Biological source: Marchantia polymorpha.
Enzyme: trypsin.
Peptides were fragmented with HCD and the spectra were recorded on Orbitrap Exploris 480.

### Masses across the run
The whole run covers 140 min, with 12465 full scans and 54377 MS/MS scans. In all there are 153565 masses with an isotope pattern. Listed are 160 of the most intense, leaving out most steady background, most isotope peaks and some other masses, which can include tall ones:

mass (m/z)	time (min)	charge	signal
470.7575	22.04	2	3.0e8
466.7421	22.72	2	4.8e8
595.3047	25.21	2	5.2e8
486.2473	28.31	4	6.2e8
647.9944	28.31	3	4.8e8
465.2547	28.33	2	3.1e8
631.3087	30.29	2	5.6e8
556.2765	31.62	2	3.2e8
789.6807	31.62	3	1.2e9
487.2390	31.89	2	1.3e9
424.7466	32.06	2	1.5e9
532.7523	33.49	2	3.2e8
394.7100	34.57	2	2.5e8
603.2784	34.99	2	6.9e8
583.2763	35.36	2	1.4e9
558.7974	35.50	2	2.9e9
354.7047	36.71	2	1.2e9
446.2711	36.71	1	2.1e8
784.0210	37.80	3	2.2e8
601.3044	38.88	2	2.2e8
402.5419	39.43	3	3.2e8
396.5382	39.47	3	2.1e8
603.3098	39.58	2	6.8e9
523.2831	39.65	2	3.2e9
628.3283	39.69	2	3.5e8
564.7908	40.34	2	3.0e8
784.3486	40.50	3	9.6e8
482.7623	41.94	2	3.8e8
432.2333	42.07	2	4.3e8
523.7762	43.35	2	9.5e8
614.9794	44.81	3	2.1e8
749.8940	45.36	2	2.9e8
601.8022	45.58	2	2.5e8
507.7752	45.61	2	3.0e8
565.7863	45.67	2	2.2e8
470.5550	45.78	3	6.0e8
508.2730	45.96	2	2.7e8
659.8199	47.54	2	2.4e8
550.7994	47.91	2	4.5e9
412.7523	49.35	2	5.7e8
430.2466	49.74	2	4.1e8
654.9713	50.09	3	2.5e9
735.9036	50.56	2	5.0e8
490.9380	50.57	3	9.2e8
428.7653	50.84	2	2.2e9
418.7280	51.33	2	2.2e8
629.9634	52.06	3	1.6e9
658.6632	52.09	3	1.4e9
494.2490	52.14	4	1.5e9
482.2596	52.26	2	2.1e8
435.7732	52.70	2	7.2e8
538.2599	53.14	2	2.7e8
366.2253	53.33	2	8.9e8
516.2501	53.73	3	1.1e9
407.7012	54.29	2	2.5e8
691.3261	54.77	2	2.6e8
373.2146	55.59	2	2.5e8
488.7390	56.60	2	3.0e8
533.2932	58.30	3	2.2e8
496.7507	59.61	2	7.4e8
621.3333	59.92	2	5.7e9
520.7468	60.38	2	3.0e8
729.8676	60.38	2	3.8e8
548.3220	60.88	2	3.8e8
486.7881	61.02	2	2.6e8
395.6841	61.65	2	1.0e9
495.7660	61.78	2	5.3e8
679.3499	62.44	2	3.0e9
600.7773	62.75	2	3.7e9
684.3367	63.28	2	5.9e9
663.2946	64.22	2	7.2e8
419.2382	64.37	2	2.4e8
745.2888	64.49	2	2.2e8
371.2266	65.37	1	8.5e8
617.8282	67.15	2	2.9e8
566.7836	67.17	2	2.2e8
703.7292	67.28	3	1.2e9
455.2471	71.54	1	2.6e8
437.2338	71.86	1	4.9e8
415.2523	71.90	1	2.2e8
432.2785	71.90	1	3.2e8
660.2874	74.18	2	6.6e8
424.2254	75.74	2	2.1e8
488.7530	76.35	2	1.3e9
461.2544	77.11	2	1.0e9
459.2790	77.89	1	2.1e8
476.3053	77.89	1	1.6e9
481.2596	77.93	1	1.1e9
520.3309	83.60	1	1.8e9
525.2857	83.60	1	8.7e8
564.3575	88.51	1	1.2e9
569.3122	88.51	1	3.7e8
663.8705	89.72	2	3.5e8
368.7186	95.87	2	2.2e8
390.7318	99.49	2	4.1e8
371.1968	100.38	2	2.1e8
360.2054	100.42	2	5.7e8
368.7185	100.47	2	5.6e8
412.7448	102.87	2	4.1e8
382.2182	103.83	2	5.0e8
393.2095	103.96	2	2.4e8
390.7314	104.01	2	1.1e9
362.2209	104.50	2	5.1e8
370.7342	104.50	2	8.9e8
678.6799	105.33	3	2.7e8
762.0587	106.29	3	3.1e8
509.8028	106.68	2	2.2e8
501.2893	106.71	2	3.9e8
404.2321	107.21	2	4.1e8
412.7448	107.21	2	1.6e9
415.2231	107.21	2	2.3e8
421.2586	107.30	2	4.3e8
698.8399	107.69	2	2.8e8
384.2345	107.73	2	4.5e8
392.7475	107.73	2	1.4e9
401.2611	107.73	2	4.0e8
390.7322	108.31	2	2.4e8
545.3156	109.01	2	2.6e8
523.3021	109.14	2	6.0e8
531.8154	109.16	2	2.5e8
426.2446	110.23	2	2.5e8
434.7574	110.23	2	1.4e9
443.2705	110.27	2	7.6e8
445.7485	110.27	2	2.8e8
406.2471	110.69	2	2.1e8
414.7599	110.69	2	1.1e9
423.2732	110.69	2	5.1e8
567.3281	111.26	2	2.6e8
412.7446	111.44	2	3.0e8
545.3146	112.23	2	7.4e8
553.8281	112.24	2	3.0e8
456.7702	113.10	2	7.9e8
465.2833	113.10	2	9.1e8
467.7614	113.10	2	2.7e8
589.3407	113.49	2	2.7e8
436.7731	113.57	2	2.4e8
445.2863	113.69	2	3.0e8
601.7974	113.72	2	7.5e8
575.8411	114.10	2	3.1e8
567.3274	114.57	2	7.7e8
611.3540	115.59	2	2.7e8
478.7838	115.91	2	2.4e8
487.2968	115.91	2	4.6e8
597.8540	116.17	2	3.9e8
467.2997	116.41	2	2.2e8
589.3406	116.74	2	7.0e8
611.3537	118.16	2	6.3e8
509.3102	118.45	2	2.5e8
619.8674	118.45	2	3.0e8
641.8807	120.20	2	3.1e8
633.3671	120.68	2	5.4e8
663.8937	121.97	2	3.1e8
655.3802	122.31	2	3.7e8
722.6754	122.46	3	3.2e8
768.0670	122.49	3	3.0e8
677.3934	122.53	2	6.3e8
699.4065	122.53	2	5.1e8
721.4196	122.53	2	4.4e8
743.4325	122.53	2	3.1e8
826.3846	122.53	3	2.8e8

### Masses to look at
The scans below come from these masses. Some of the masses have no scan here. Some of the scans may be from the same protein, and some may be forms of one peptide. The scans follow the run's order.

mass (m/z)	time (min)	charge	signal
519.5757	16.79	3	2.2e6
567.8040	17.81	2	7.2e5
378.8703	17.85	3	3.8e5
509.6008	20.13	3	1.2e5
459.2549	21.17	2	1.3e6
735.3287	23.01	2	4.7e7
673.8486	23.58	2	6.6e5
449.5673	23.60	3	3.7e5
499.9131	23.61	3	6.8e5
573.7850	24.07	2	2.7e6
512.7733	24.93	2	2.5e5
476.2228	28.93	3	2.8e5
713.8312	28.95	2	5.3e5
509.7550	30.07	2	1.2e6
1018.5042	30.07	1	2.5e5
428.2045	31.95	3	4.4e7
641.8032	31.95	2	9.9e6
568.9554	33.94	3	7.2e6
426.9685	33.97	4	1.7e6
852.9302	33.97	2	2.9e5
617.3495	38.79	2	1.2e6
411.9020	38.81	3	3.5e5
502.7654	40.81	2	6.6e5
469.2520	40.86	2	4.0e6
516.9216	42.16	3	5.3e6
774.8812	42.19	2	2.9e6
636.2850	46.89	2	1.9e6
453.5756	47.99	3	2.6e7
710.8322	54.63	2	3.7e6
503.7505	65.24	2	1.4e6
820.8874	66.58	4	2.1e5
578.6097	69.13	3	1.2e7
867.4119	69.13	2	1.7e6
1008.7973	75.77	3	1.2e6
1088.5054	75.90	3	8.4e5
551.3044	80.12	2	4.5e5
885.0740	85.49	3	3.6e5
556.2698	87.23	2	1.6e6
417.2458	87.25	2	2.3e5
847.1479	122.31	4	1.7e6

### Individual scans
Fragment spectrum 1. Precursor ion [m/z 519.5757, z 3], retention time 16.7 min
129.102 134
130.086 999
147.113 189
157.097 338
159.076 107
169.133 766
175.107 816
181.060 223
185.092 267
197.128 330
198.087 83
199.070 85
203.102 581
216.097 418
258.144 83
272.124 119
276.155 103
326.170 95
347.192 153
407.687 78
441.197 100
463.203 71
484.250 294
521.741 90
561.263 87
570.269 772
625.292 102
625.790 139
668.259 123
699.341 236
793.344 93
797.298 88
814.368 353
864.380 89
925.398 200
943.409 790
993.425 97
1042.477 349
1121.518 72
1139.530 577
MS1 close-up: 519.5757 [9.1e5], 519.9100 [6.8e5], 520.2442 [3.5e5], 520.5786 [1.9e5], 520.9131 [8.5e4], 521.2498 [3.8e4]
Fragment ions:
147.113  y1 +K
276.155  y2 +E
347.192  y3 +A
484.250  y4 +H
699.341  y6 +SQ
814.368  y7 +D
407.687  y7++
943.409  y8 +E
1042.477  y9 +V
521.741  y9++
1139.530  y10 +P
570.269  y10++
203.102  b2 +TT
129.102  y1-H2O
130.086  y1-NH3
258.144  y2-H2O
925.398  y8-H2O
463.203  y8-H2O++
1121.518  y10-H2O
561.263  y10-H2O++
625.292  y11-H2O++
625.790  y11-NH3++
185.092  b2-H2O
272.124  b3-H2O
175.107  a2
169.133  int PV-CO
197.128  int PV
198.087  int SQ-H2O
216.097  int SQ
326.170  int PVE
441.197  int PVED
ID: TTSQPVEDSQHAEK
P(correct): 0.99
Source protein: SEC7 domain-containing protein (Mp_7g11590, A0AAF6BYG9)

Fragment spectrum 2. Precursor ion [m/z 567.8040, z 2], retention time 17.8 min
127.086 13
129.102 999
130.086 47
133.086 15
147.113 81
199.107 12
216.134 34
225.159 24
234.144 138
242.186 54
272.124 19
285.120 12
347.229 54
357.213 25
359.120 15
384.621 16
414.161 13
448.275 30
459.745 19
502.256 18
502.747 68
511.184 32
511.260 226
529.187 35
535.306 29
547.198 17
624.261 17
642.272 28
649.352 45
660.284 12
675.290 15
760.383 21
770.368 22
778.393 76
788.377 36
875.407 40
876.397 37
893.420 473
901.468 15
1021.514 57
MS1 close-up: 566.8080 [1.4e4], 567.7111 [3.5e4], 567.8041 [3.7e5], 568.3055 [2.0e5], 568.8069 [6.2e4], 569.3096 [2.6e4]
Fragment ions:
147.113  y1 +K
234.144  y2 +S
347.229  y3 +L
448.275  y4 +T
535.306  y5 +S
649.352  y6 +N
778.393  y7 +E
893.420  y8 +D
1021.514  y9 +K
511.260  y9++
242.186  b2 +LK
357.213  b3 +D
788.377  b7
901.468  b8 +L
129.102  y1-H2O
130.086  y1-NH3
216.134  y2-H2O
760.383  y7-H2O
875.407  y8-H2O
876.397  y8-NH3
502.256  y9-H2O++
502.747  y9-NH3++
225.159  b2-NH3
770.368  b7-H2O
359.120  int DEN
ID: LKDENSTLSK
P(correct): 0.99
Source protein: SEC7 domain-containing protein (Mp_7g11590, A0AAF6BYG9)

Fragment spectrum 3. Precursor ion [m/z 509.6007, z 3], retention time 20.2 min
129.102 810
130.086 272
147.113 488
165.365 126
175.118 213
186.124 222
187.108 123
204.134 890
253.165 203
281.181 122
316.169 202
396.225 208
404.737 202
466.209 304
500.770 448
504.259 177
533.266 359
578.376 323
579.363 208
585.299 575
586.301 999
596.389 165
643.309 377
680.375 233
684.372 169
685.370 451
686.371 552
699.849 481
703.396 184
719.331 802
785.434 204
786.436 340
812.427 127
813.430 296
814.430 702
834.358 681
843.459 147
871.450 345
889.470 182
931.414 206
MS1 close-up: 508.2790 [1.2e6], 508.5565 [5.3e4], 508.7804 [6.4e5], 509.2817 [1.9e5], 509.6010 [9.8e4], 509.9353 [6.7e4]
Fragment ions:
175.118  y1 +R
533.266  y4 +TQE
719.331  y6 +GE
834.358  y7 +N(deam)
931.414  y8 +P
466.209  y8++
643.309  y11++ +RPT
699.849  y12++ +I
596.389  b5
404.737  b7++ +PN(deam)
578.376  b5-H2O
579.363  b5-NH3
396.225  b7-NH3++
ID: KIRPTPN(deam)GETQER
P(correct): 0.99
Source protein: HVA22-like protein (Mp_1g15330, A0AAF6AQF4)

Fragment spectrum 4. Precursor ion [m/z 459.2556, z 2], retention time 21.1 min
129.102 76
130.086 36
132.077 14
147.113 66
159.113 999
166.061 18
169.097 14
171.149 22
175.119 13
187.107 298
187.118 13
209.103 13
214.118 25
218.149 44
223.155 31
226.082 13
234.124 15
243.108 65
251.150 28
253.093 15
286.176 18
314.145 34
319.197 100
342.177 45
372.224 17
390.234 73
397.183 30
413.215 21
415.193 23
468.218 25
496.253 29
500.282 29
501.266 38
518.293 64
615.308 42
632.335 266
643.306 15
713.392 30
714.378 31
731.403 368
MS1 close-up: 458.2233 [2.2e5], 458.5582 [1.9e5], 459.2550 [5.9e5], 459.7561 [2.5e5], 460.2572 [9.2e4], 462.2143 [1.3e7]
Fragment ions:
147.113  y1 +K
218.149  y2 +A
319.197  y3 +T
390.234  y4 +A
518.293  y5 +Q
632.335  y6 +N
731.403  y7 +V
187.107  b2 +SV
286.176  b3 +V
129.102  y1-H2O
130.086  y1-NH3
372.224  y4-H2O
500.282  y5-H2O
501.266  y5-NH3
615.308  y6-NH3
713.392  y7-H2O
714.378  y7-NH3
169.097  b2-H2O
159.113  a2
214.118  int VN
243.108  int NQ
314.145  int NQA
342.177  int VNQ
413.215  int VNQA
415.193  int NQAT
ID: SVVNQATAK
P(correct): 0.99
Source protein: SEC7 domain-containing protein (Mp_7g11590, A0AAF6BYG9)

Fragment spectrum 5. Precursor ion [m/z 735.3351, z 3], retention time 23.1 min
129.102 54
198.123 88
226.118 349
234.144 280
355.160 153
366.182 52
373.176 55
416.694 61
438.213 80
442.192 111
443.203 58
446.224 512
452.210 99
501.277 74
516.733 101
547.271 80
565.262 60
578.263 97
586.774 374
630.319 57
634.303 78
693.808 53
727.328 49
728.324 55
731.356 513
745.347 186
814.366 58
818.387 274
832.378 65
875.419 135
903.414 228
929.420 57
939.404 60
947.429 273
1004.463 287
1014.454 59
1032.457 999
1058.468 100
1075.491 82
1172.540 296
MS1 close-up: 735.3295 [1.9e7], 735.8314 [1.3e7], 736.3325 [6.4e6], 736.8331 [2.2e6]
Fragment ions:
234.144  y2 +SK
446.224  y4 +PD
547.271  y5 +T
634.303  y6 +S
731.356  y7 +P
366.182  y7++
818.387  y8 +S
947.429  y9 +E
1075.491  y10 +Q
1172.540  y11 +P
586.774  y11++
501.277  b4
630.319  b5 +E
745.347  b6 +D
373.176  b6++
832.378  b7 +S
416.694  b7++
903.414  b8 +A
452.210  b8++
1032.457  b9 +E
516.733  b9++
565.262  b10++ +P
693.808  b12++ +QE
129.102  y1-H2O
929.420  y9-H2O
1058.468  y10-NH3
578.263  y11-NH3++
728.324  b6-NH3
814.366  b7-H2O
443.203  b8-H2O++
1014.454  b9-H2O
875.419  a8
1004.463  a9
198.123  int PQ-CO
226.118  int PQ
355.160  int EPQ
442.192  int PQES
ID: KRTDEDSAEPQESPSTPDSK
P(correct): 0.99
Source protein: RRM domain-containing protein (AXG93_203s1170, A0A176VK52)

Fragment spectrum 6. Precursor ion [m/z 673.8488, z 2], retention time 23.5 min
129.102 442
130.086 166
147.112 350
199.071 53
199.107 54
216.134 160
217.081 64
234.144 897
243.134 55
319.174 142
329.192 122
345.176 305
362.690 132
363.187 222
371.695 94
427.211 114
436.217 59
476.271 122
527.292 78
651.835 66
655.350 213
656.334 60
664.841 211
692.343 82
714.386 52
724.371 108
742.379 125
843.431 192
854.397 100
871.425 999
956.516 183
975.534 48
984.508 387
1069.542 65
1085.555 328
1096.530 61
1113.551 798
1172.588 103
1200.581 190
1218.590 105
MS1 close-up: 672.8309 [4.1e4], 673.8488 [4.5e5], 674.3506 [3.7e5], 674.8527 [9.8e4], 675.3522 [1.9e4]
Fragment ions:
147.112  y1 +K
234.144  y2 +S
363.187  y3 +E
476.271  y4 +I
692.343  y6 +SE
329.192  b3 +RAT
527.292  b5 +PT
655.350  b6 +Q
742.379  b7 +S
371.695  b7++
871.425  b8 +E
436.217  b8++
984.508  b9 +I
1113.551  b10 +E
1200.581  b11 +S
129.102  y1-H2O
130.086  y1-NH3
216.134  y2-H2O
345.176  y3-H2O
319.174  b6-H2O++
724.371  b7-H2O
362.690  b7-H2O++
854.397  b8-NH3
427.211  b8-H2O++
1096.530  b10-NH3
714.386  a7
843.431  a8
956.516  a9
1085.555  a10
1172.588  a11
664.841  precursor-H2O++
199.071  int SE-H2O
199.107  int TP
217.081  int SE
243.134  int EI
ID: RATPTQSEIESK
P(correct): 0.99
Source protein: RRM domain-containing protein (AXG93_203s1170, A0A176VK52)

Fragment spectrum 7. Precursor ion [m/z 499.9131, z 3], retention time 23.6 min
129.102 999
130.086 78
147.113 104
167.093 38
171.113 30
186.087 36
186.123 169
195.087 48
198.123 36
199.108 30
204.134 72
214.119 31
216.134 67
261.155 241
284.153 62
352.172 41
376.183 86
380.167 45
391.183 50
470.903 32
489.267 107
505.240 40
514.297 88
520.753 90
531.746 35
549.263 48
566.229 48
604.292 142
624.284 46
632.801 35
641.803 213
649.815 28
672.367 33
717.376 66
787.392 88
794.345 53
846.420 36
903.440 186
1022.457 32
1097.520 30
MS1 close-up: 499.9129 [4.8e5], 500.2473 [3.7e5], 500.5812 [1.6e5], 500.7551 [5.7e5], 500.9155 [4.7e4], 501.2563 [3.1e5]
Fragment ions:
147.113  y1 +K
204.134  y2 +G
261.155  y3 +G
376.183  y4 +D
489.267  y5 +L
604.292  y6 +D
717.376  y7 +I
846.420  y8 +E
903.440  y9 +G
520.753  y10++ +H
1097.520  y11 +G
549.263  y11++
641.803  y13++ +GQ
470.903  y14+++ +K
216.134  b2 +SK
391.183  b8++
505.240  b10++ +ID
129.102  y1-H2O
130.086  y1-NH3
186.123  y2-H2O
632.801  y13-H2O++
198.123  b2-H2O
199.108  b2-NH3
167.093  int GH-CO
186.087  int GQ
195.087  int GH
380.167  int GQGH
ID: SKGQGHGEIDLDGGK
P(correct): 0.99
Source protein: RRM domain-containing protein (AXG93_203s1170, A0A176VK52)

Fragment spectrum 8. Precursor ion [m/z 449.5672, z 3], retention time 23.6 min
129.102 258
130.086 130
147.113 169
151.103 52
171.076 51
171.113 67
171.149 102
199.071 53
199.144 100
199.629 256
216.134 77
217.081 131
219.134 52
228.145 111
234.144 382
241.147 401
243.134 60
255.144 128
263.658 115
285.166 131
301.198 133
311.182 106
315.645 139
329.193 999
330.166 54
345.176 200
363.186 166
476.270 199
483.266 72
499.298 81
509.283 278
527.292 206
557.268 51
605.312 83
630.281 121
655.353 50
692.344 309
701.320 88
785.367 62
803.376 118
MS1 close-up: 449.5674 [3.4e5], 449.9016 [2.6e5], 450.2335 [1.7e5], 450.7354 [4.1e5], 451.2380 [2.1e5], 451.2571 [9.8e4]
Same neutral mass as scan 6, at another charge and at about the same time. Shared peaks include scan 6's b3, b5, b6, y1, y2, y3, y4 and y6.
Fragment ions:
147.113  y1 +K
234.144  y2 +S
363.186  y3 +E
476.270  y4 +I
605.312  y5 +E
692.344  y6 +S
228.145  b2 +RA
329.193  b3 +T
527.292  b5 +PT
655.353  b6 +Q
129.102  y1-H2O
130.086  y1-NH3
216.134  y2-H2O
345.176  y3-H2O
803.376  y7-NH3
311.182  b3-H2O
509.283  b5-H2O
255.144  b5-H2O++
301.198  a3
499.298  a5
199.071  int SE-H2O
217.081  int SE
243.134  int EI
330.166  int SEI
ID: RATPTQSEIESK
P(correct): 0.99
Source protein: RRM domain-containing protein (AXG93_203s1170, A0A176VK52)

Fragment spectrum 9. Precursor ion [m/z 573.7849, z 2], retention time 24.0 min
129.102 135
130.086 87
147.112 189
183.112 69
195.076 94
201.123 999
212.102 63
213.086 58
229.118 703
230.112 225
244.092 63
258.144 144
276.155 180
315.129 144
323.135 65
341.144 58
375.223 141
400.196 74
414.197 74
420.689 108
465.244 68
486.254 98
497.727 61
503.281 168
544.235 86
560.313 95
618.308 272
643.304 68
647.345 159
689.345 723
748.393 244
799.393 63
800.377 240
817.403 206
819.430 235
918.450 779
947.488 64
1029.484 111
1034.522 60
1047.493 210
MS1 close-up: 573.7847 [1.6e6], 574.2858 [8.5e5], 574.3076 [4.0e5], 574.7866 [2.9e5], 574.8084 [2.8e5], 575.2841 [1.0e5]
Fragment ions:
147.112  y1 +K
276.155  y2 +E
375.223  y3 +V
503.281  y4 +Q
618.308  y5 +D
689.345  y6 +A
817.403  y7 +Q
918.450  y8 +T
1047.493  y9 +E
229.118  b2 +VE
129.102  y1-H2O
130.086  y1-NH3
258.144  y2-H2O
486.254  y4-NH3
799.393  y7-H2O
800.377  y7-NH3
400.196  y7-H2O++
1029.484  y9-H2O
201.123  a2
212.102  int TQ-H2O
230.112  int TQ
244.092  int DQ
315.129  int QAD
414.197  int ADQV
ID: VETQADQVEK
P(correct): 0.99
Source protein: SEC7 domain-containing protein (Mp_7g11590, A0AAF6BYG9)

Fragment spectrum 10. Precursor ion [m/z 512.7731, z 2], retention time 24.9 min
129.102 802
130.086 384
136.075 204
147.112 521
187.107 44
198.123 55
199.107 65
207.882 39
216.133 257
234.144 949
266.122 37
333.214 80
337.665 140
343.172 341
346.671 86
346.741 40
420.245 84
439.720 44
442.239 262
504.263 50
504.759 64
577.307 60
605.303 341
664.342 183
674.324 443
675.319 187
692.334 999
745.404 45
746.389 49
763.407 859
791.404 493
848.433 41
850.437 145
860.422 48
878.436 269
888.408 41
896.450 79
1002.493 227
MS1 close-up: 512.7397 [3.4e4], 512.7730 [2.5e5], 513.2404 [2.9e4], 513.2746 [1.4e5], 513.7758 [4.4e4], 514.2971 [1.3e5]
Fragment ions:
147.112  y1 +K
234.144  y2 +S
333.214  y3 +V
420.245  y4 +S
343.172  b3 +RAD
442.239  b4 +V
605.303  b5 +Y
692.334  b6 +S
346.671  b6++
791.404  b7 +V
878.436  b8 +S
439.720  b8++
129.102  y1-H2O
130.086  y1-NH3
216.133  y2-H2O
850.437  y8-H2O
674.324  b6-H2O
337.665  b6-H2O++
860.422  b8-H2O
577.307  a5
664.342  a6
763.407  a7
504.263  precursor-NH3++
187.107  int SV
136.075  imm Y
ID: RADVYSVSK
P(correct): 0.99
Source protein: Phospholipid/glycerol acyltransferase domain-containing protein (AXG93_891s1060, A0A176VK66)

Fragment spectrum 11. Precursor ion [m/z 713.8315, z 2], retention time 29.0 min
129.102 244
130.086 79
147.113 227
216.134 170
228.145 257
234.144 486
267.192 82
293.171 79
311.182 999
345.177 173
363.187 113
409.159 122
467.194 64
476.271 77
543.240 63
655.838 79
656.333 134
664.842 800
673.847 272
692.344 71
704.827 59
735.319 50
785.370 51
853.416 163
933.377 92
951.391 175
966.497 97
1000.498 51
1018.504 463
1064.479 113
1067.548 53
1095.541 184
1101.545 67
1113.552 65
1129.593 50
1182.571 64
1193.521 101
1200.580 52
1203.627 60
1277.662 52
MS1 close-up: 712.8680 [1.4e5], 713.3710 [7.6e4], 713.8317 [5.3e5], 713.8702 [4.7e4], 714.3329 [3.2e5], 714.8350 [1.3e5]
Relative to scan 6, this peptide measures about 79.97 Da heavier. The peaks in common include scan 6's y1, y2, y3, y4 and y6. Shifted by that mass: scan 6's b3 to 409.159, b6 to 735.319, b8 to 951.391, b9 to 1064.479, b10 to 1193.521.
Fragment ions:
147.113  y1 +K
234.144  y2 +S
363.187  y3 +E
476.271  y4 +I
692.344  y6 +SE
1018.504  y9 +PTQ
228.145  b2 +RA
409.159  b3 +T(ph)
735.319  b6 +PTQ
951.391  b8 +SE
1064.479  b9 +I
1193.521  b10 +E
129.102  y1-H2O
130.086  y1-NH3
216.134  y2-H2O
345.177  y3-H2O
1000.498  y9-H2O
1101.545  y10-H3PO4
311.182  b3-H3PO4
853.416  b8-H3PO4
933.377  b8-H2O
467.194  b8-H2O++
966.497  b9-H3PO4
1095.541  b10-H3PO4
1182.571  b11-H3PO4
664.842  precursor-H3PO4++
704.827  precursor-H2O++
543.240  int PTQSE
ID: RAT(ph)PTQSEIESK
P(correct): 0.99
Source protein: RRM domain-containing protein (AXG93_203s1170, A0A176VK52)

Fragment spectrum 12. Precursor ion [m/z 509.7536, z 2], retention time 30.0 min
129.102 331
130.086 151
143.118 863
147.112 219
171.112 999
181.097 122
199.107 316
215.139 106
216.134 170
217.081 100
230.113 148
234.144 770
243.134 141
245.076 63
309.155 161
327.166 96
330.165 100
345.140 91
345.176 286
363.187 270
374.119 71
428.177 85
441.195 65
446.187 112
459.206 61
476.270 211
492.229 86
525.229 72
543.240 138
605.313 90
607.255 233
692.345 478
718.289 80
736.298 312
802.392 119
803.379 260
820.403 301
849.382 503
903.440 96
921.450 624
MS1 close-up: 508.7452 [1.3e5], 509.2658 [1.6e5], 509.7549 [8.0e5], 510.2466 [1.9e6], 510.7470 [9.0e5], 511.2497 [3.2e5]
Relative to scan 8, the neutral mass is about 328.19 Da lighter. The peaks in common include scan 8's y1, y2, y3, y4, y5 and y6. Shifted by that mass: that scan's b5 to 199.107 (b2 here), b6 to 327.166 (b3 here).
Fragment ions:
147.112  y1 +K
234.144  y2 +S
363.187  y3 +E
476.270  y4 +I
605.313  y5 +E
692.345  y6 +S
820.403  y7 +Q
921.450  y8 +T
199.107  b2 +PT
327.166  b3 +Q
543.240  b5 +SE
129.102  y1-H2O
130.086  y1-NH3
216.134  y2-H2O
345.176  y3-H2O
802.392  y7-H2O
803.379  y7-NH3
903.440  y8-H2O
181.097  b2-H2O
309.155  b3-H2O
525.229  b5-H2O
171.112  a2
215.139  int EI-CO
217.081  int SE
230.113  int TQ
243.134  int EI
330.165  int SEI
345.140  int QSE
446.187  int TQSE
459.206  int SEIE
ID: PTQSEIESK
P(correct): 0.99
Source protein: RRM domain-containing protein (AXG93_203s1170, A0A176VK52)

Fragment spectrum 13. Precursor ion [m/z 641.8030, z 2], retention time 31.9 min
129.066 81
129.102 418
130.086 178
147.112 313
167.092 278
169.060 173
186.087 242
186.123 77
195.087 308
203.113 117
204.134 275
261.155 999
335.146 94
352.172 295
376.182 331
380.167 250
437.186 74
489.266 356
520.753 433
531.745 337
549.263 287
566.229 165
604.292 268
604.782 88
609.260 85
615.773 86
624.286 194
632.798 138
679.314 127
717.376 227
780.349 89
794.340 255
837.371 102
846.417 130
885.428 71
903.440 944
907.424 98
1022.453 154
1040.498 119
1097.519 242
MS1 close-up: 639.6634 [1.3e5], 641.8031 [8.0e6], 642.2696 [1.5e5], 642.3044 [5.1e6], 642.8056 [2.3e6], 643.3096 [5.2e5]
Relative to scan 7, the neutral mass is about 215.13 Da lighter. Recurring here: that scan's y5, y6, y7, y8, y9, y10++, y11 and y11++.
Fragment ions:
147.112  y1 +K
204.134  y2 +G
261.155  y3 +G
376.182  y4 +D
489.266  y5 +L
604.292  y6 +D
717.376  y7 +I
846.417  y8 +E
903.440  y9 +G
1040.498  y10 +H
520.753  y10++
1097.519  y11 +G
549.263  y11++
186.087  b2 +GQ
380.167  b4 +GH
437.186  b5 +G
566.229  b6 +E
679.314  b7 +I
794.340  b8 +D
907.424  b9 +L
1022.453  b10 +D
129.102  y1-H2O
130.086  y1-NH3
186.123  y2-H2O
885.428  y9-H2O
604.782  y12-NH3++
169.060  b2-NH3
352.172  a4
632.798  precursor-H2O++
167.092  int GH-CO
195.087  int GH
ID: GQGHGEIDLDGGK
P(correct): 0.99
Source protein: RRM domain-containing protein (AXG93_203s1170, A0A176VK52)

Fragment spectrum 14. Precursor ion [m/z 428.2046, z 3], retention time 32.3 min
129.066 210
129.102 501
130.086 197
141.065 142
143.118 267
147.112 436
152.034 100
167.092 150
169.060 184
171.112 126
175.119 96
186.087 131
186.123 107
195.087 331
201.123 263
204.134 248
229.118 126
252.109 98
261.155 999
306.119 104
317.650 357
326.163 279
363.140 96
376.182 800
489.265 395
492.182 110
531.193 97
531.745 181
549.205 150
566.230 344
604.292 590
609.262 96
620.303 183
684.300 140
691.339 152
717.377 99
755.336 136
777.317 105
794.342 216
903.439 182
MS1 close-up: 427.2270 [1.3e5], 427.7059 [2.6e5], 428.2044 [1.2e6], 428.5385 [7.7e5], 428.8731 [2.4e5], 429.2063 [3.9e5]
The same neutral mass as scan 13, in a different charge state and at about the same time. The peaks in common include that scan's y1, y2, y3, y4, y5, y6, y7 and y9.
Fragment ions:
147.112  y1 +K
204.134  y2 +G
261.155  y3 +G
376.182  y4 +D
489.265  y5 +L
604.292  y6 +D
717.377  y7 +I
903.439  y9 +GE
186.087  b2 +GQ
566.230  b6
794.342  b8 +ID
129.102  y1-H2O
130.086  y1-NH3
186.123  y2-H2O
169.060  b2-NH3
363.140  b4-NH3
549.205  b6-NH3
777.317  b8-NH3
167.092  int GH-CO
195.087  int GH
201.123  int ID-CO
229.118  int ID
252.109  int GHG
ID: GQGHGEIDLDGGK
P(correct): 0.99
Source protein: RRM domain-containing protein (AXG93_203s1170, A0A176VK52)

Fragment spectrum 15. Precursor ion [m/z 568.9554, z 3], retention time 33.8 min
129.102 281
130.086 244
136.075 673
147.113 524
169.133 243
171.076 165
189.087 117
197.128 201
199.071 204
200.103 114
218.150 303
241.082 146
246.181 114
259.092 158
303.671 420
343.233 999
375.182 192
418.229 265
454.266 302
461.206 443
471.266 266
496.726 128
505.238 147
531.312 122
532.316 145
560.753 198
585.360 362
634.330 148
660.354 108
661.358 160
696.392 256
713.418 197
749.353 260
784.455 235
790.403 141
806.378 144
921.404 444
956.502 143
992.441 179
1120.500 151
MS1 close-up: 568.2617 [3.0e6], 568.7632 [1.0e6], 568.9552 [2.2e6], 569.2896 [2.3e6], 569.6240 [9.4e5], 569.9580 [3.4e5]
Fragment ions:
147.113  y1 +K
246.181  y2 +V
343.233  y3 +P
585.360  y5 +IE
713.418  y6 +Q
784.455  y7 +A
956.502  y9 +GD
471.266  b4
634.330  b5 +Y
749.353  b6 +D
375.182  b6++
806.378  b7 +G
921.404  b8 +D
461.206  b8++
992.441  b9 +A
496.726  b9++
1120.500  b10 +Q
560.753  b10++
129.102  y1-H2O
130.086  y1-NH3
454.266  y4-H2O
696.392  y6-NH3
169.133  int PV-CO
197.128  int PV
200.103  int AQ
136.075  imm Y
ID: RKGEYDGDAQIEPVK
P(correct): 0.99
Source protein: RRM domain-containing protein (AXG93_203s1170, A0A176VK52)

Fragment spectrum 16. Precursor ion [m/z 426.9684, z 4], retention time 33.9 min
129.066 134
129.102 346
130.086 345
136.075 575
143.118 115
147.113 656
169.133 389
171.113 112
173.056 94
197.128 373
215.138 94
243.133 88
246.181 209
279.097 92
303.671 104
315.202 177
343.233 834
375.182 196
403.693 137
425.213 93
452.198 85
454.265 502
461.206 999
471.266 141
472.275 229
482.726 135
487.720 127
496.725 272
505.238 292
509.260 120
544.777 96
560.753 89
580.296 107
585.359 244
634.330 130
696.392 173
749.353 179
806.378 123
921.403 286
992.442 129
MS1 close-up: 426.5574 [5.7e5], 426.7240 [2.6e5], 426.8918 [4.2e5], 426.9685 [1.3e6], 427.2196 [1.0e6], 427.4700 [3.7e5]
Same neutral mass as scan 15, in a different charge state and at about the same time. Recurring here: that scan's b8++, b9, b9++, b10++, y1, y2, y3 and y5.
Fragment ions:
147.113  y1 +K
246.181  y2 +V
343.233  y3 +P
472.275  y4 +E
585.359  y5 +I
471.266  b4
634.330  b5 +Y
749.353  b6 +D
375.182  b6++
806.378  b7 +G
403.693  b7++
921.403  b8 +D
461.206  b8++
992.442  b9 +A
496.725  b9++
560.753  b10++ +Q
129.102  y1-H2O
130.086  y1-NH3
454.265  y4-H2O
696.392  y6-NH3
452.198  b8-H2O++
487.720  b9-H2O++
169.133  int PV-CO
173.056  int DG
197.128  int PV
215.138  int IE-CO
243.133  int IE
279.097  int YD
136.075  imm Y
ID: RKGEYDGDAQIEPVK
P(correct): 0.99
Source protein: RRM domain-containing protein (AXG93_203s1170, A0A176VK52)

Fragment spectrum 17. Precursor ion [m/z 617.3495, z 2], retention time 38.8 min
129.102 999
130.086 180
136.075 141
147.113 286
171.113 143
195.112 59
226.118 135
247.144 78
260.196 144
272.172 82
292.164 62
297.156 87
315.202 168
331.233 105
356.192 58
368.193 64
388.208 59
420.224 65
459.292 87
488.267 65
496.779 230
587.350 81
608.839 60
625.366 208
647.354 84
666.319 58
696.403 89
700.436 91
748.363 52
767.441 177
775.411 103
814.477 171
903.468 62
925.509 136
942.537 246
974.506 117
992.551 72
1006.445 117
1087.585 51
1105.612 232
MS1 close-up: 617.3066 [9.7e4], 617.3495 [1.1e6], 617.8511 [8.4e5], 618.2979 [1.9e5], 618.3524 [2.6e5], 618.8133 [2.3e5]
Fragment ions:
147.113  y1 +K
260.196  y2 +L
331.233  y3 +A
459.292  y4 +Q
587.350  y5 +Q
700.436  y6 +L
814.477  y7 +N
942.537  y8 +Q
292.164  b2 +KY
420.224  b3 +Q
647.354  b5 +NL
775.411  b6 +Q
388.208  b6++
903.468  b7 +Q
974.506  b8 +A
1087.585  b9 +L
129.102  y1-H2O
130.086  y1-NH3
925.509  y8-NH3
608.839  precursor-NH3++
356.192  int QNL
136.075  imm Y
ID: KYQNLQQALK
P(correct): 0.99
Source protein: SEC7 domain-containing protein (Mp_7g11590, A0AAF6BYG9)

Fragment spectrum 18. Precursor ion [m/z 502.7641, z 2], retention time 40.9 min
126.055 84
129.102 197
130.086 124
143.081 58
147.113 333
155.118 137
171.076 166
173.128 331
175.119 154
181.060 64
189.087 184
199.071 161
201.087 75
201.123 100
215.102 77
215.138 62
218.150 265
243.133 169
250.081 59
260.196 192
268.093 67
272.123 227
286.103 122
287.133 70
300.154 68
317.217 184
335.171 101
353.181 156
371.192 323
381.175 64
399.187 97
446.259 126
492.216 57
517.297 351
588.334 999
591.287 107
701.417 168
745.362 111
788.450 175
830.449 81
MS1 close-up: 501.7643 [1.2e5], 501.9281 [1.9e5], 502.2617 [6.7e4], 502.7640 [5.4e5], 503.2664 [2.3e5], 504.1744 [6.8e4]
Fragment ions:
147.113  y1 +K
218.150  y2 +A
317.217  y3 +V
446.259  y4 +E
517.297  y5 +A
588.334  y6 +A
701.417  y7 +I
788.450  y8 +S
129.102  y1-H2O
130.086  y1-NH3
201.123  y2-NH3
199.071  b2-H2O
286.103  b3-H2O
399.187  b4-H2O
189.087  a2
143.081  int AA
201.087  int AE
272.123  int AAE
300.154  int AEV
371.192  int AAEV
ID: ESSIAAEVAK
P(correct): 0.99
Source protein: Tubby C-terminal domain-containing protein (AXG93_2752s1470, A0A176VUN4)

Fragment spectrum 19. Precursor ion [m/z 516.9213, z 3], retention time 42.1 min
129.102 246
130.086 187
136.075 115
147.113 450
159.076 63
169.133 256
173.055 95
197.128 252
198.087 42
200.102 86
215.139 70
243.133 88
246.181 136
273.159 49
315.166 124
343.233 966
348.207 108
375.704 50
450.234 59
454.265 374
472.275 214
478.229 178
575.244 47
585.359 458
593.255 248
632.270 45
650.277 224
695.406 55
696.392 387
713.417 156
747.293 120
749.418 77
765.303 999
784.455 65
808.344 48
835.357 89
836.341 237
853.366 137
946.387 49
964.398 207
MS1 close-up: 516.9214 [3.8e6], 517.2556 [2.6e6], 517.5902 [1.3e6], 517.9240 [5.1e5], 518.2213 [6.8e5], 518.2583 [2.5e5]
Against scan 15, the neutral mass is about 156.10 Da lighter. Recurring here: that scan's y1, y2, y3, y5, y6 and y7. Shifted by that mass: scan 15's b4 to 315.166 (b3 here), b5 to 478.229 (b4 here), b6 to 593.255 (b5 here), b7 to 650.277 (b6 here), b8 to 765.303 (b7 here).
Fragment ions:
147.113  y1 +K
246.181  y2 +V
343.233  y3 +P
472.275  y4 +E
585.359  y5 +I
713.417  y6 +Q
784.455  y7 +A
315.166  b3 +KGE
478.229  b4 +Y
593.255  b5 +D
650.277  b6 +G
765.303  b7 +D
836.341  b8 +A
964.398  b9 +Q
129.102  y1-H2O
130.086  y1-NH3
454.265  y4-H2O
695.406  y6-H2O
696.392  y6-NH3
348.207  y6-H2O++
575.244  b5-H2O
632.270  b6-H2O
747.293  b7-H2O
946.387  b9-H2O
450.234  a4
808.344  a8
169.133  int PV-CO
173.055  int DG
197.128  int PV
200.102  int AQ
215.139  int IE-CO
243.133  int IE
136.075  imm Y
ID: KGEYDGDAQIEPVK
P(correct): 0.99
Source protein: RRM domain-containing protein (AXG93_203s1170, A0A176VK52)

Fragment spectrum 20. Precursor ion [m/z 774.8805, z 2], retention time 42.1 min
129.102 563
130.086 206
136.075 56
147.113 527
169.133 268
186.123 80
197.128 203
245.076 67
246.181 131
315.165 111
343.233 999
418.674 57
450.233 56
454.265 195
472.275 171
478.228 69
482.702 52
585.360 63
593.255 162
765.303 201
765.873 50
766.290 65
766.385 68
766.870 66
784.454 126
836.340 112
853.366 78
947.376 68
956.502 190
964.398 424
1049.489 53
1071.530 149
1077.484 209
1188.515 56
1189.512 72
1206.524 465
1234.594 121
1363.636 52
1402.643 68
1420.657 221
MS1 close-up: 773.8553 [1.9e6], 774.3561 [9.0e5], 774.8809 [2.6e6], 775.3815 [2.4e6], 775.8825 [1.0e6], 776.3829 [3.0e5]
Same neutral mass as scan 19, in a different charge state and at about the same time. The peaks in common include scan 19's b8, b9, y1, y2, y3, y4, y5 and y7.
Fragment ions:
147.113  y1 +K
246.181  y2 +V
343.233  y3 +P
472.275  y4 +E
585.360  y5 +I
784.454  y7 +AQ
956.502  y9 +GD
1071.530  y10 +D
1234.594  y11 +Y
1363.636  y12 +E
1420.657  y13 +G
186.123  b2 +KG
315.165  b3 +E
478.228  b4 +Y
593.255  b5 +D
765.303  b7 +GD
836.340  b8 +A
418.674  b8++
964.398  b9 +Q
482.702  b9++
1077.484  b10 +I
1206.524  b11 +E
1402.643  b13 +PV
129.102  y1-H2O
130.086  y1-NH3
454.265  y4-H2O
947.376  b9-NH3
1188.515  b11-H2O
450.233  a4
1049.489  a10
765.873  precursor-H2O++
169.133  int PV-CO
197.128  int PV
136.075  imm Y
1189.512  b11-H2O 13C
ID: KGEYDGDAQIEPVK
P(correct): 0.99
Source protein: RRM domain-containing protein (AXG93_203s1170, A0A176VK52)

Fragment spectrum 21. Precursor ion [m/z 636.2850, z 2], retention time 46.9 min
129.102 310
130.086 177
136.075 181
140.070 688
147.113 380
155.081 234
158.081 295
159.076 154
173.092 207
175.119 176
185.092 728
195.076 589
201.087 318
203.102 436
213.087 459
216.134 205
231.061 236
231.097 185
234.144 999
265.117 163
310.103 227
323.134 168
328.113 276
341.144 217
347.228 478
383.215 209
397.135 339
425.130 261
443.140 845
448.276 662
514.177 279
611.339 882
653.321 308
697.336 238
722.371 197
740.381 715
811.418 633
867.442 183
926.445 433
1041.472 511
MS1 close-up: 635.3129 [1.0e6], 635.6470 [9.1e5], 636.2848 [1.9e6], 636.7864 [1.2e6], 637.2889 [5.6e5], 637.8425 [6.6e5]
Fragment ions:
147.113  y1 +K
234.144  y2 +S
347.228  y3 +L
448.276  y4 +T
611.339  y5 +Y
740.381  y6 +E
811.418  y7 +A
926.445  y8 +D
1041.472  y9 +D
231.097  b2 +ET
129.102  y1-H2O
130.086  y1-NH3
216.134  y2-H2O
722.371  y6-H2O
213.087  b2-H2O
328.113  b3-H2O
443.140  b4-H2O
514.177  b5-H2O
203.102  a2
173.092  int AE-CO
201.087  int AE
231.061  int DD
265.117  int YT
136.075  imm Y
ID: ETDDAEYTLSK
P(correct): 0.99
Source protein: RRM domain-containing protein (AXG93_203s1170, A0A176VK52)

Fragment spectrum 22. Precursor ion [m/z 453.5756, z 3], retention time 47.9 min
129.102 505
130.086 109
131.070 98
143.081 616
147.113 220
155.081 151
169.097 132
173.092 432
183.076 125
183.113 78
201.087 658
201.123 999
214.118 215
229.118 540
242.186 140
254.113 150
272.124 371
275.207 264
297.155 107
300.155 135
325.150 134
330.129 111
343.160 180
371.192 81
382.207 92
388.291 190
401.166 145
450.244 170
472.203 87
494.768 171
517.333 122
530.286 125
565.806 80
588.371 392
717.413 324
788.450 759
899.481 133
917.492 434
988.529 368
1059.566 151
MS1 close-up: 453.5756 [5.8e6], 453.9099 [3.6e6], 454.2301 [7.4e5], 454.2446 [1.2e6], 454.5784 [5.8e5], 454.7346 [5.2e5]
Fragment ions:
147.113  y1 +K
275.207  y2 +K
388.291  y3 +L
517.333  y4 +E
588.371  y5 +A
717.413  y6 +E
788.450  y7 +A
917.492  y8 +E
988.529  y9 +A
494.768  y9++
1059.566  y10 +A
530.286  y10++
565.806  y11++ +A
229.118  b2 +VE
300.155  b3 +A
371.192  b4 +A
129.102  y1-H2O
130.086  y1-NH3
899.481  y8-H2O
450.244  y8-H2O++
201.123  a2
143.081  int AA
173.092  int EA-CO
183.076  int EA-H2O
201.087  int EA
214.118  int AAA
242.186  int LK
254.113  int EAA-H2O
272.124  int EAA
330.129  int EAE
343.160  int EAAA
401.166  int AEAE
ID: VEAAAEAEAELKK
P(correct): 0.99
Source protein: RRM domain-containing protein (AXG93_203s1170, A0A176VK52)

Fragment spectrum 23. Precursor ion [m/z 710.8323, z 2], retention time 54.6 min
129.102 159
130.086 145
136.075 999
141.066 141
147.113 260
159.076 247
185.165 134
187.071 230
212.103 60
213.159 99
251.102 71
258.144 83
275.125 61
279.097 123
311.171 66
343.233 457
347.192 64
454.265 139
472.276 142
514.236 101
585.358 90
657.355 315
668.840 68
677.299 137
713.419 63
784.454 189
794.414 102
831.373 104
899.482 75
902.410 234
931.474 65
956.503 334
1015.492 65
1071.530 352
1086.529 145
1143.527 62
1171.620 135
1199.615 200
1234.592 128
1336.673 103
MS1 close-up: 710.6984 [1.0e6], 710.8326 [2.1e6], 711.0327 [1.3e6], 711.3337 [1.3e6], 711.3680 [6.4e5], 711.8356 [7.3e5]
Compared with scan 19, the neutral mass is about 128.09 Da lighter. Recurring here: that scan's y1, y3, y4, y5, y6 and y7. Moved by the same mass: that scan's b3 to 187.071 (b2 here).
Fragment ions:
147.113  y1 +K
343.233  y3 +PV
472.276  y4 +E
585.358  y5 +I
713.419  y6 +Q
784.454  y7 +A
899.482  y8 +D
956.503  y9 +G
1071.530  y10 +D
1234.592  y11 +Y
187.071  b2 +GE
129.102  y1-H2O
130.086  y1-NH3
454.265  y4-H2O
159.076  a2
251.102  int YD-CO
279.097  int YD
136.075  imm Y
ID: GEYDGDAQIEPVK
P(correct): 0.99
Source protein: RRM domain-containing protein (AXG93_203s1170, A0A176VK52)
Probably mixed in: RDQNYPGAIAIHHPNVAEK, charge 3, m/z 710.70; its peaks: y3 347.192, b4 514.236, y6 657.355, b5 677.299, y7 794.414, b7 831.373, b8 902.410, y8 931.474, b9 1015.492, b10 1086.529, b11 1199.615, b12 1336.673

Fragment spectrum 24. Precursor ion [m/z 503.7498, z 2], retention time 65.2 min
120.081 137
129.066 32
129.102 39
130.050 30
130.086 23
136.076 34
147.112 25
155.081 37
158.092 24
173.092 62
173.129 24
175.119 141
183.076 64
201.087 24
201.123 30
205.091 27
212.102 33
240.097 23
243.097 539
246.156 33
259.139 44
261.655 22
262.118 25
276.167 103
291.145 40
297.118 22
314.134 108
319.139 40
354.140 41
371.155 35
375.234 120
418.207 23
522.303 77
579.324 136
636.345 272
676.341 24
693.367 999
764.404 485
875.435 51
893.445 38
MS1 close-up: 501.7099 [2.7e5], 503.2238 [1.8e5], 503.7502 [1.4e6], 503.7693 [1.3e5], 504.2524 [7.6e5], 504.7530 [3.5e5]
Fragment ions:
175.119  y1 +R
276.167  y2 +T
375.234  y3 +V
522.303  y4 +F
579.324  y5 +G
636.345  y6 +G
693.367  y7 +G
764.404  y8 +A
893.445  y9 +E
243.097  b2 +(ac)-AE
314.134  b3 +A
371.155  b4 +G
158.092  y1-NH3
259.139  y2-NH3
676.341  y7-NH3
875.435  y9-H2O
129.066  int AG
173.092  int EA-CO
173.129  int VT-CO
183.076  int EA-H2O
201.087  int EA
201.123  int VT
262.118  int GGF
319.139  int GGGF
120.081  imm F
ID: (ac)-AEAGGGFVTR
P(correct): 0.99
Source protein: SEC7 domain-containing protein (Mp_7g11590, A0AAF6BYG9)

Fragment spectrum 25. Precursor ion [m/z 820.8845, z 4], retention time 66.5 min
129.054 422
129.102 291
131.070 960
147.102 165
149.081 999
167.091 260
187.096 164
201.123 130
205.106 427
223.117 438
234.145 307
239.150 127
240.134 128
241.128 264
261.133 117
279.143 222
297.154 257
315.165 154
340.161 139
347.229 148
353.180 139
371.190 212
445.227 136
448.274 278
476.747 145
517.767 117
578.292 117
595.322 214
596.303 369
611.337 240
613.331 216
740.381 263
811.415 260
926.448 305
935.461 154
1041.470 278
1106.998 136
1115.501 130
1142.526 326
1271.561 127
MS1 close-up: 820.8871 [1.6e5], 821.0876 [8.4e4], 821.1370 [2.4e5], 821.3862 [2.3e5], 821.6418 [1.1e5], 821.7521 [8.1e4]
Compared with scan 21, the neutral mass is about 2008.95 Da heavier. Shared peaks include that scan's y2, y3, y4, y5, y6, y7, y8 and y9.
Fragment ions:
234.145  y2 +SK
347.229  y3 +L
448.274  y4 +T
611.337  y5 +Y
740.381  y6 +E
811.415  y7 +A
926.448  y8 +D
1041.470  y9 +D
1142.526  y10 +T
1271.561  y11 +E
1115.501  y20++
613.331  b5
476.747  b9++
129.102  y1-H2O
1106.998  y20-NH3++
239.150  b2-H2O
240.134  b2-NH3
595.322  b5-H2O
596.303  b5-NH3
935.461  b9-NH3
517.767  b10-NH3++
201.123  int LS
340.161  int PAGN
371.190  int VEAA
ID: QKQDIPAGNVEESDKVEAAETDDAEYTLSK
P(correct): 0.90
Source protein: RRM domain-containing protein (AXG93_203s1170, A0A176VK52)

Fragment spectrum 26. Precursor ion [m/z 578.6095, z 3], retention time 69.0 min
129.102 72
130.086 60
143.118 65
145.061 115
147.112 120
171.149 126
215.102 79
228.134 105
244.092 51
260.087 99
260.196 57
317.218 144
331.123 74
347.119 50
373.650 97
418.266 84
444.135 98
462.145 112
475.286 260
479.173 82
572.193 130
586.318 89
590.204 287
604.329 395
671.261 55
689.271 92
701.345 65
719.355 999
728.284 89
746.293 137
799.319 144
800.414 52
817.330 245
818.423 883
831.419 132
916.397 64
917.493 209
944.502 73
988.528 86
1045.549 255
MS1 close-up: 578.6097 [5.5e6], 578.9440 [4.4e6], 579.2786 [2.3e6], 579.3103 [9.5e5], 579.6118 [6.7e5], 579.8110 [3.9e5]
Fragment ions:
147.112  y1 +K
260.196  y2 +L
317.218  y3 +G
418.266  y4 +T
475.286  y5 +G
604.329  y6 +E
719.355  y7 +D
818.423  y8 +V
917.493  y9 +V
988.528  y10 +A
1045.549  y11 +G
145.061  b2 +SG
260.087  b3 +D
347.119  b4 +S
462.145  b5 +D
590.204  b6 +Q
689.271  b7 +V
746.293  b8 +G
817.330  b9 +A
916.397  b10 +V
129.102  y1-H2O
130.086  y1-NH3
586.318  y6-H2O
701.345  y7-H2O
800.414  y8-H2O
444.135  b5-H2O
572.193  b6-H2O
671.261  b7-H2O
728.284  b8-H2O
799.319  b9-H2O
215.102  int VD
228.134  int QV
244.092  int DQ
331.123  int SDQ
ID: SGDSDQVGAVVDEGTGLK
P(correct): 0.99
Source protein: RRM domain-containing protein (AXG93_203s1170, A0A176VK52)

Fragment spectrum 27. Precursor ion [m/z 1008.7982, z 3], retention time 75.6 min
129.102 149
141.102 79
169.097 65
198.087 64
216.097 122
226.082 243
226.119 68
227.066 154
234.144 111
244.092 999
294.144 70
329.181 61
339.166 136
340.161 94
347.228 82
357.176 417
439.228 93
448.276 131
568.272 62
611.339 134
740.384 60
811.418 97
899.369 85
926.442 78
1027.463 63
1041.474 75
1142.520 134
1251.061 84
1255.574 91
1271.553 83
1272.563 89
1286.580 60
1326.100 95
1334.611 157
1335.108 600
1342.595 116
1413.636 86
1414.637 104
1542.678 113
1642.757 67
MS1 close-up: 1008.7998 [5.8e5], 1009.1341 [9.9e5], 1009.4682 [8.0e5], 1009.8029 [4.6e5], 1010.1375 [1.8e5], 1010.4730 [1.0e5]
Compared with scan 25, this peptide measures about 256.14 Da lighter. Recurring here: scan 25's y4, y5, y6, y7, y8, y9, y10 and y11.
Fragment ions:
234.144  y2 +SK
347.228  y3 +L
448.276  y4 +T
611.339  y5 +Y
740.384  y6 +E
811.418  y7 +A
926.442  y8 +D
1041.474  y9 +D
1142.520  y10 +T
1271.553  y11 +E
1342.595  y12 +A
1413.636  y13 +A
1542.678  y14 +E
1334.611  y25++
244.092  b2 +QD
357.176  b3 +I
129.102  y1-H2O
1326.100  y25-NH3++
226.082  b2-H2O
227.066  b2-NH3
339.166  b3-H2O
216.097  a2
329.181  a3
141.102  int PA-CO
169.097  int PA
226.119  int PAG
340.161  int PAGN
439.228  int PAGNV
568.272  int PAGNVE
1272.563  y11 13C
1414.637  y13 13C
ID: QDIPAGNVEESDKVEAAETDDAEYTLSK
P(correct): 0.99
Source protein: RRM domain-containing protein (AXG93_203s1170, A0A176VK52)

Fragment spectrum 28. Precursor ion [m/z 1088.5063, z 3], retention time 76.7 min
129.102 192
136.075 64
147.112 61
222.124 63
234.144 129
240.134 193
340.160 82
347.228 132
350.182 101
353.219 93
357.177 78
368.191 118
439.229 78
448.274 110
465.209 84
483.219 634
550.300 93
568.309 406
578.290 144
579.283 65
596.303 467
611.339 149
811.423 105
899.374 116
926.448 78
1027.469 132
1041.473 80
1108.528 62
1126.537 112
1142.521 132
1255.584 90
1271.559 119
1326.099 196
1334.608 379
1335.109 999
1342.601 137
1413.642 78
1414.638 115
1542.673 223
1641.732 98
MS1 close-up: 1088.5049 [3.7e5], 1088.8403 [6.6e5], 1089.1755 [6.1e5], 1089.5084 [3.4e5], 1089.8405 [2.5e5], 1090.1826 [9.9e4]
Compared with scan 25, the neutral mass is about 17.01 Da lighter. Shared peaks include scan 25's y3, y4, y5, y7, y8, y9, y10 and y11.
Fragment ions:
147.112  y1 +K
234.144  y2 +S
347.228  y3 +L
448.274  y4 +T
611.339  y5 +Y
811.423  y7 +AE
926.448  y8 +D
1041.473  y9 +D
1142.521  y10 +T
1271.559  y11 +E
1342.601  y12 +A
1413.642  y13 +A
1542.673  y14 +E
1641.732  y15 +V
1334.608  y25++
240.134  b2 +(pyro)-QK
368.191  b3 +Q
483.219  b4 +D
596.303  b5 +I
129.102  y1-H2O
1326.099  y25-NH3++
222.124  b2-H2O
350.182  b3-H2O
465.209  b4-H2O
578.290  b5-H2O
579.283  b5-NH3
568.309  a5
340.160  int PAGN
357.177  int QDI
439.229  int PAGNV
136.075  imm Y
1335.109  y25++ 13C
1414.638  y13 13C
ID: (pyro)-QKQDIPAGNVEESDKVEAAETDDAEYTLSK
P(correct): 0.99
Source protein: RRM domain-containing protein (AXG93_203s1170, A0A176VK52)

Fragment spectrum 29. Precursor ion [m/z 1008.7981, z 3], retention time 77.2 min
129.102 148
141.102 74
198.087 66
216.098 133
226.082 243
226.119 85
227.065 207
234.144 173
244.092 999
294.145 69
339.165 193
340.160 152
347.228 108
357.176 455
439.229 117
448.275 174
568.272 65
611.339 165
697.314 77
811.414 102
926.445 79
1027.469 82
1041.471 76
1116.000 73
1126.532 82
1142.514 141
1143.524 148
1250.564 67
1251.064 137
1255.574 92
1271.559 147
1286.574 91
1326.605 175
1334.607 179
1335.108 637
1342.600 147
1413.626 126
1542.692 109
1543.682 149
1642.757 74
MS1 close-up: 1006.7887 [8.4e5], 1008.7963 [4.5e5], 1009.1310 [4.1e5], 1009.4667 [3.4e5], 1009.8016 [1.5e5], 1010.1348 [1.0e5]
The same precursor as scan 27, but 2 min later. The peaks in common include scan 27's y7, y8, y9, y10, y11, y12, y13 and y25++.
Fragment ions:
234.144  y2 +SK
347.228  y3 +L
448.275  y4 +T
611.339  y5 +Y
811.414  y7 +AE
926.445  y8 +D
1041.471  y9 +D
1142.514  y10 +T
1271.559  y11 +E
1342.600  y12 +A
1413.626  y13 +A
1250.564  y23++
1334.607  y25++ +PA
244.092  b2 +QD
357.176  b3 +I
129.102  y1-H2O
226.082  b2-H2O
227.065  b2-NH3
339.165  b3-H2O
216.098  a2
226.119  int PAG
340.160  int PAGN
439.229  int PAGNV
568.272  int PAGNVE
1143.524  y10 13C
1251.064  y23++ 13C
ID: QDIPAGNVEESDKVEAAETDDAEYTLSK
P(correct): 0.99
Source protein: RRM domain-containing protein (AXG93_203s1170, A0A176VK52)

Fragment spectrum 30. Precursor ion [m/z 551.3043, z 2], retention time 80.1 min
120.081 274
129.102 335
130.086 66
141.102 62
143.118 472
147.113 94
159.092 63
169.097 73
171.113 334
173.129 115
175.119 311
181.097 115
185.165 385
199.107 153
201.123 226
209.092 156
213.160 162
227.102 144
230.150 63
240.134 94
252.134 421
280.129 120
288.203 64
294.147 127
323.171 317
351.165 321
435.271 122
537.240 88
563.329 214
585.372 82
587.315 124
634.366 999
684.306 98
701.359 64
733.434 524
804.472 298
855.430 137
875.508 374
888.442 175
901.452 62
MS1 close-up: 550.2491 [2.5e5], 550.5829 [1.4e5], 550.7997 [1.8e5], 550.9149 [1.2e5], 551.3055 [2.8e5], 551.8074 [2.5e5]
Fragment ions:
175.119  y1 +R
288.203  y2 +L
435.271  y3 +F
563.329  y4 +Q
634.366  y5 +A
733.434  y6 +V
804.472  y7 +A
875.508  y8 +A
227.102  b2 +EP
209.092  b2-H2O
280.129  b3-H2O
351.165  b4-H2O
199.107  a2
141.102  int PA-CO
143.118  int AV-CO
169.097  int PA
171.113  int AV
240.134  int PAA
120.081  imm F
ID: EPAAVAQFLR
P(correct): 0.99
Source protein: SEC7 domain-containing protein (Mp_7g11590, A0AAF6BYG9)

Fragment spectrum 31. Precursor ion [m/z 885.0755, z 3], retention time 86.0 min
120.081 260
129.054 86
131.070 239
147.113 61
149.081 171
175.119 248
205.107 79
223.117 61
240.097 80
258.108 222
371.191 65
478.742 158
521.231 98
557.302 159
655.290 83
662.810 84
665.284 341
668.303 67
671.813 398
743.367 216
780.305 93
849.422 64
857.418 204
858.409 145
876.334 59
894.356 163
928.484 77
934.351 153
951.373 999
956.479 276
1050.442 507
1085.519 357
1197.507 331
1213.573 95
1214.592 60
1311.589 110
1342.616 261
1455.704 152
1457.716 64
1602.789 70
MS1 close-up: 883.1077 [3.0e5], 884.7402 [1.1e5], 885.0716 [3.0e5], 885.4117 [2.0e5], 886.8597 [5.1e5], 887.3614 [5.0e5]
Fragment ions:
175.119  y1 +R
521.231  y5
665.284  y7 +GS
780.305  y8 +D
894.356  y9 +N
951.373  y10 +G
1050.442  y11 +V
1197.507  y12 +F
557.302  b5
743.367  b7 +GE
956.479  b9 +NV
478.742  b9++
1085.519  b10 +E
1213.573  b11 +Q
1342.616  b12 +E
671.813  b12++
1455.704  b13 +L
876.334  y9-H2O
934.351  y10-NH3
662.810  b12-H2O++
928.484  a9
240.097  int EQ-H2O
258.108  int EQ
371.191  int QEL
120.081  imm F
ID: RTEGLGENVEQELFVGNDGSGSSDR via the M+1 peak
P(correct): 0.99
Source protein: RRM domain-containing protein (AXG93_203s1170, A0A176VK52)

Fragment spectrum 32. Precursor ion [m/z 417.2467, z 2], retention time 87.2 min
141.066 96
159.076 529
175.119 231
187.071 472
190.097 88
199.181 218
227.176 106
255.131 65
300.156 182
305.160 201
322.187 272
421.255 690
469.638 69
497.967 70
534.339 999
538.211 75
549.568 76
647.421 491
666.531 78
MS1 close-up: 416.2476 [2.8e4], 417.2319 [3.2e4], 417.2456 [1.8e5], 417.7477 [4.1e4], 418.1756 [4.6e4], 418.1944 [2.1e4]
Fragment ions:
175.119  y1 +R
322.187  y2 +F
421.255  y3 +V
534.339  y4 +L
647.421  y5 +L
187.071  b2 +DA
300.156  b3 +L
305.160  y2-NH3
159.076  a2
199.181  int LL-CO
227.176  int LL
ID: DALLVFR
P(correct): 0.99
Source protein: SEC7 domain-containing protein (Mp_7g11590, A0AAF6BYG9)

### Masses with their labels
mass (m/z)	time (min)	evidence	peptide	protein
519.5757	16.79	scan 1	TTSQPVEDSQHAEK	SEC7 domain-containing protein (A0AAF6BYG9)
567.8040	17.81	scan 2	LKDENSTLSK	SEC7 domain-containing protein (A0AAF6BYG9)
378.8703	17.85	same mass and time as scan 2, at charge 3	LKDENSTLSK	SEC7 domain-containing protein (A0AAF6BYG9)
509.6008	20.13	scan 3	KIRPTPN(deam)GETQER	HVA22-like protein (A0AAF6AQF4)
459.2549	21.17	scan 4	SVVNQATAK	SEC7 domain-containing protein (A0AAF6BYG9)
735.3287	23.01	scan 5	KRTDEDSAEPQESPSTPDSK	RRM domain-containing protein (A0A176VK52)
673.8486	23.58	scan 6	RATPTQSEIESK	RRM domain-containing protein (A0A176VK52)
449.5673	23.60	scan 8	RATPTQSEIESK	RRM domain-containing protein (A0A176VK52)
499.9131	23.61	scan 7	SKGQGHGEIDLDGGK	RRM domain-containing protein (A0A176VK52)
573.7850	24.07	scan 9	VETQADQVEK	SEC7 domain-containing protein (A0AAF6BYG9)
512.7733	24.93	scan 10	RADVYSVSK	Phospholipid/glycerol acyltransferase domain-containing protein (A0A176VK66)
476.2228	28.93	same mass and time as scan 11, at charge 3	RAT(ph)PTQSEIESK	RRM domain-containing protein (A0A176VK52)
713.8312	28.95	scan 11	RAT(ph)PTQSEIESK	RRM domain-containing protein (A0A176VK52)
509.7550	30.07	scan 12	PTQSEIESK	RRM domain-containing protein (A0A176VK52)
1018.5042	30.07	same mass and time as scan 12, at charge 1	PTQSEIESK	RRM domain-containing protein (A0A176VK52)
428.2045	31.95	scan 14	GQGHGEIDLDGGK	RRM domain-containing protein (A0A176VK52)
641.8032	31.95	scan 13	GQGHGEIDLDGGK	RRM domain-containing protein (A0A176VK52)
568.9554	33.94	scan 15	RKGEYDGDAQIEPVK	RRM domain-containing protein (A0A176VK52)
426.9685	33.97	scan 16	RKGEYDGDAQIEPVK	RRM domain-containing protein (A0A176VK52)
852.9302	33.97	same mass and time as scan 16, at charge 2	RKGEYDGDAQIEPVK	RRM domain-containing protein (A0A176VK52)
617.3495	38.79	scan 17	KYQNLQQALK	SEC7 domain-containing protein (A0AAF6BYG9)
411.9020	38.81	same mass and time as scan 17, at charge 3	KYQNLQQALK	SEC7 domain-containing protein (A0AAF6BYG9)
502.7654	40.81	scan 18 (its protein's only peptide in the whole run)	ESSIAAEVAK	Tubby C-terminal domain-containing protein (A0A176VUN4) (rests on one peptide)
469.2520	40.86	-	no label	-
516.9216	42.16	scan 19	KGEYDGDAQIEPVK	RRM domain-containing protein (A0A176VK52)
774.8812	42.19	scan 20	KGEYDGDAQIEPVK	RRM domain-containing protein (A0A176VK52)
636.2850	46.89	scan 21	ETDDAEYTLSK	RRM domain-containing protein (A0A176VK52)
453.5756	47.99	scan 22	VEAAAEAEAELKK	RRM domain-containing protein (A0A176VK52)
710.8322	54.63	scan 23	GEYDGDAQIEPVK	RRM domain-containing protein (A0A176VK52)
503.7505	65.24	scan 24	(ac)-AEAGGGFVTR	SEC7 domain-containing protein (A0AAF6BYG9)
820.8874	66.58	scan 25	QKQDIPAGNVEESDKVEAAETDDAEYTLSK	RRM domain-containing protein (A0A176VK52)
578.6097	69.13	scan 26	SGDSDQVGAVVDEGTGLK	RRM domain-containing protein (A0A176VK52)
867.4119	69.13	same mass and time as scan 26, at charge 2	SGDSDQVGAVVDEGTGLK	RRM domain-containing protein (A0A176VK52)
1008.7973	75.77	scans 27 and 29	QDIPAGNVEESDKVEAAETDDAEYTLSK	RRM domain-containing protein (A0A176VK52)
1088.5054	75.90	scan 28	(pyro)-QKQDIPAGNVEESDKVEAAETDDAEYTLSK	RRM domain-containing protein (A0A176VK52)
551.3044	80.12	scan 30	EPAAVAQFLR	SEC7 domain-containing protein (A0AAF6BYG9)
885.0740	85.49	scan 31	RTEGLGENVEQELFVGNDGSGSSDR via the M+1 peak	RRM domain-containing protein (A0A176VK52)
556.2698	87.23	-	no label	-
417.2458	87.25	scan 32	DALLVFR	SEC7 domain-containing protein (A0AAF6BYG9)
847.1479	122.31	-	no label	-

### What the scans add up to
- Scans 1, 2, 4, 9, 17, 24, 30 and 32: 8 peptides of SEC7 domain-containing protein (Mp_7g11590, A0AAF6BYG9). These scans cover residues 2-11, 24-33, 235-243, 282-295, 358-364, 598-607, 642-651 and 795-804 of its 1835 residues.
- Scans 5, 6, 7, 8, 11, 12, 13, 14, 15, 16, 19, 20, 21, 22, 23, 25, 26, 27, 28, 29 and 31: 14 peptides of RRM domain-containing protein (AXG93_203s1170, A0A176VK52). These scans cover residues 44-56, 75-86, 99-113, 134-158, 161-190, 195-209, 218-237 and 245-262 of its 697 residues.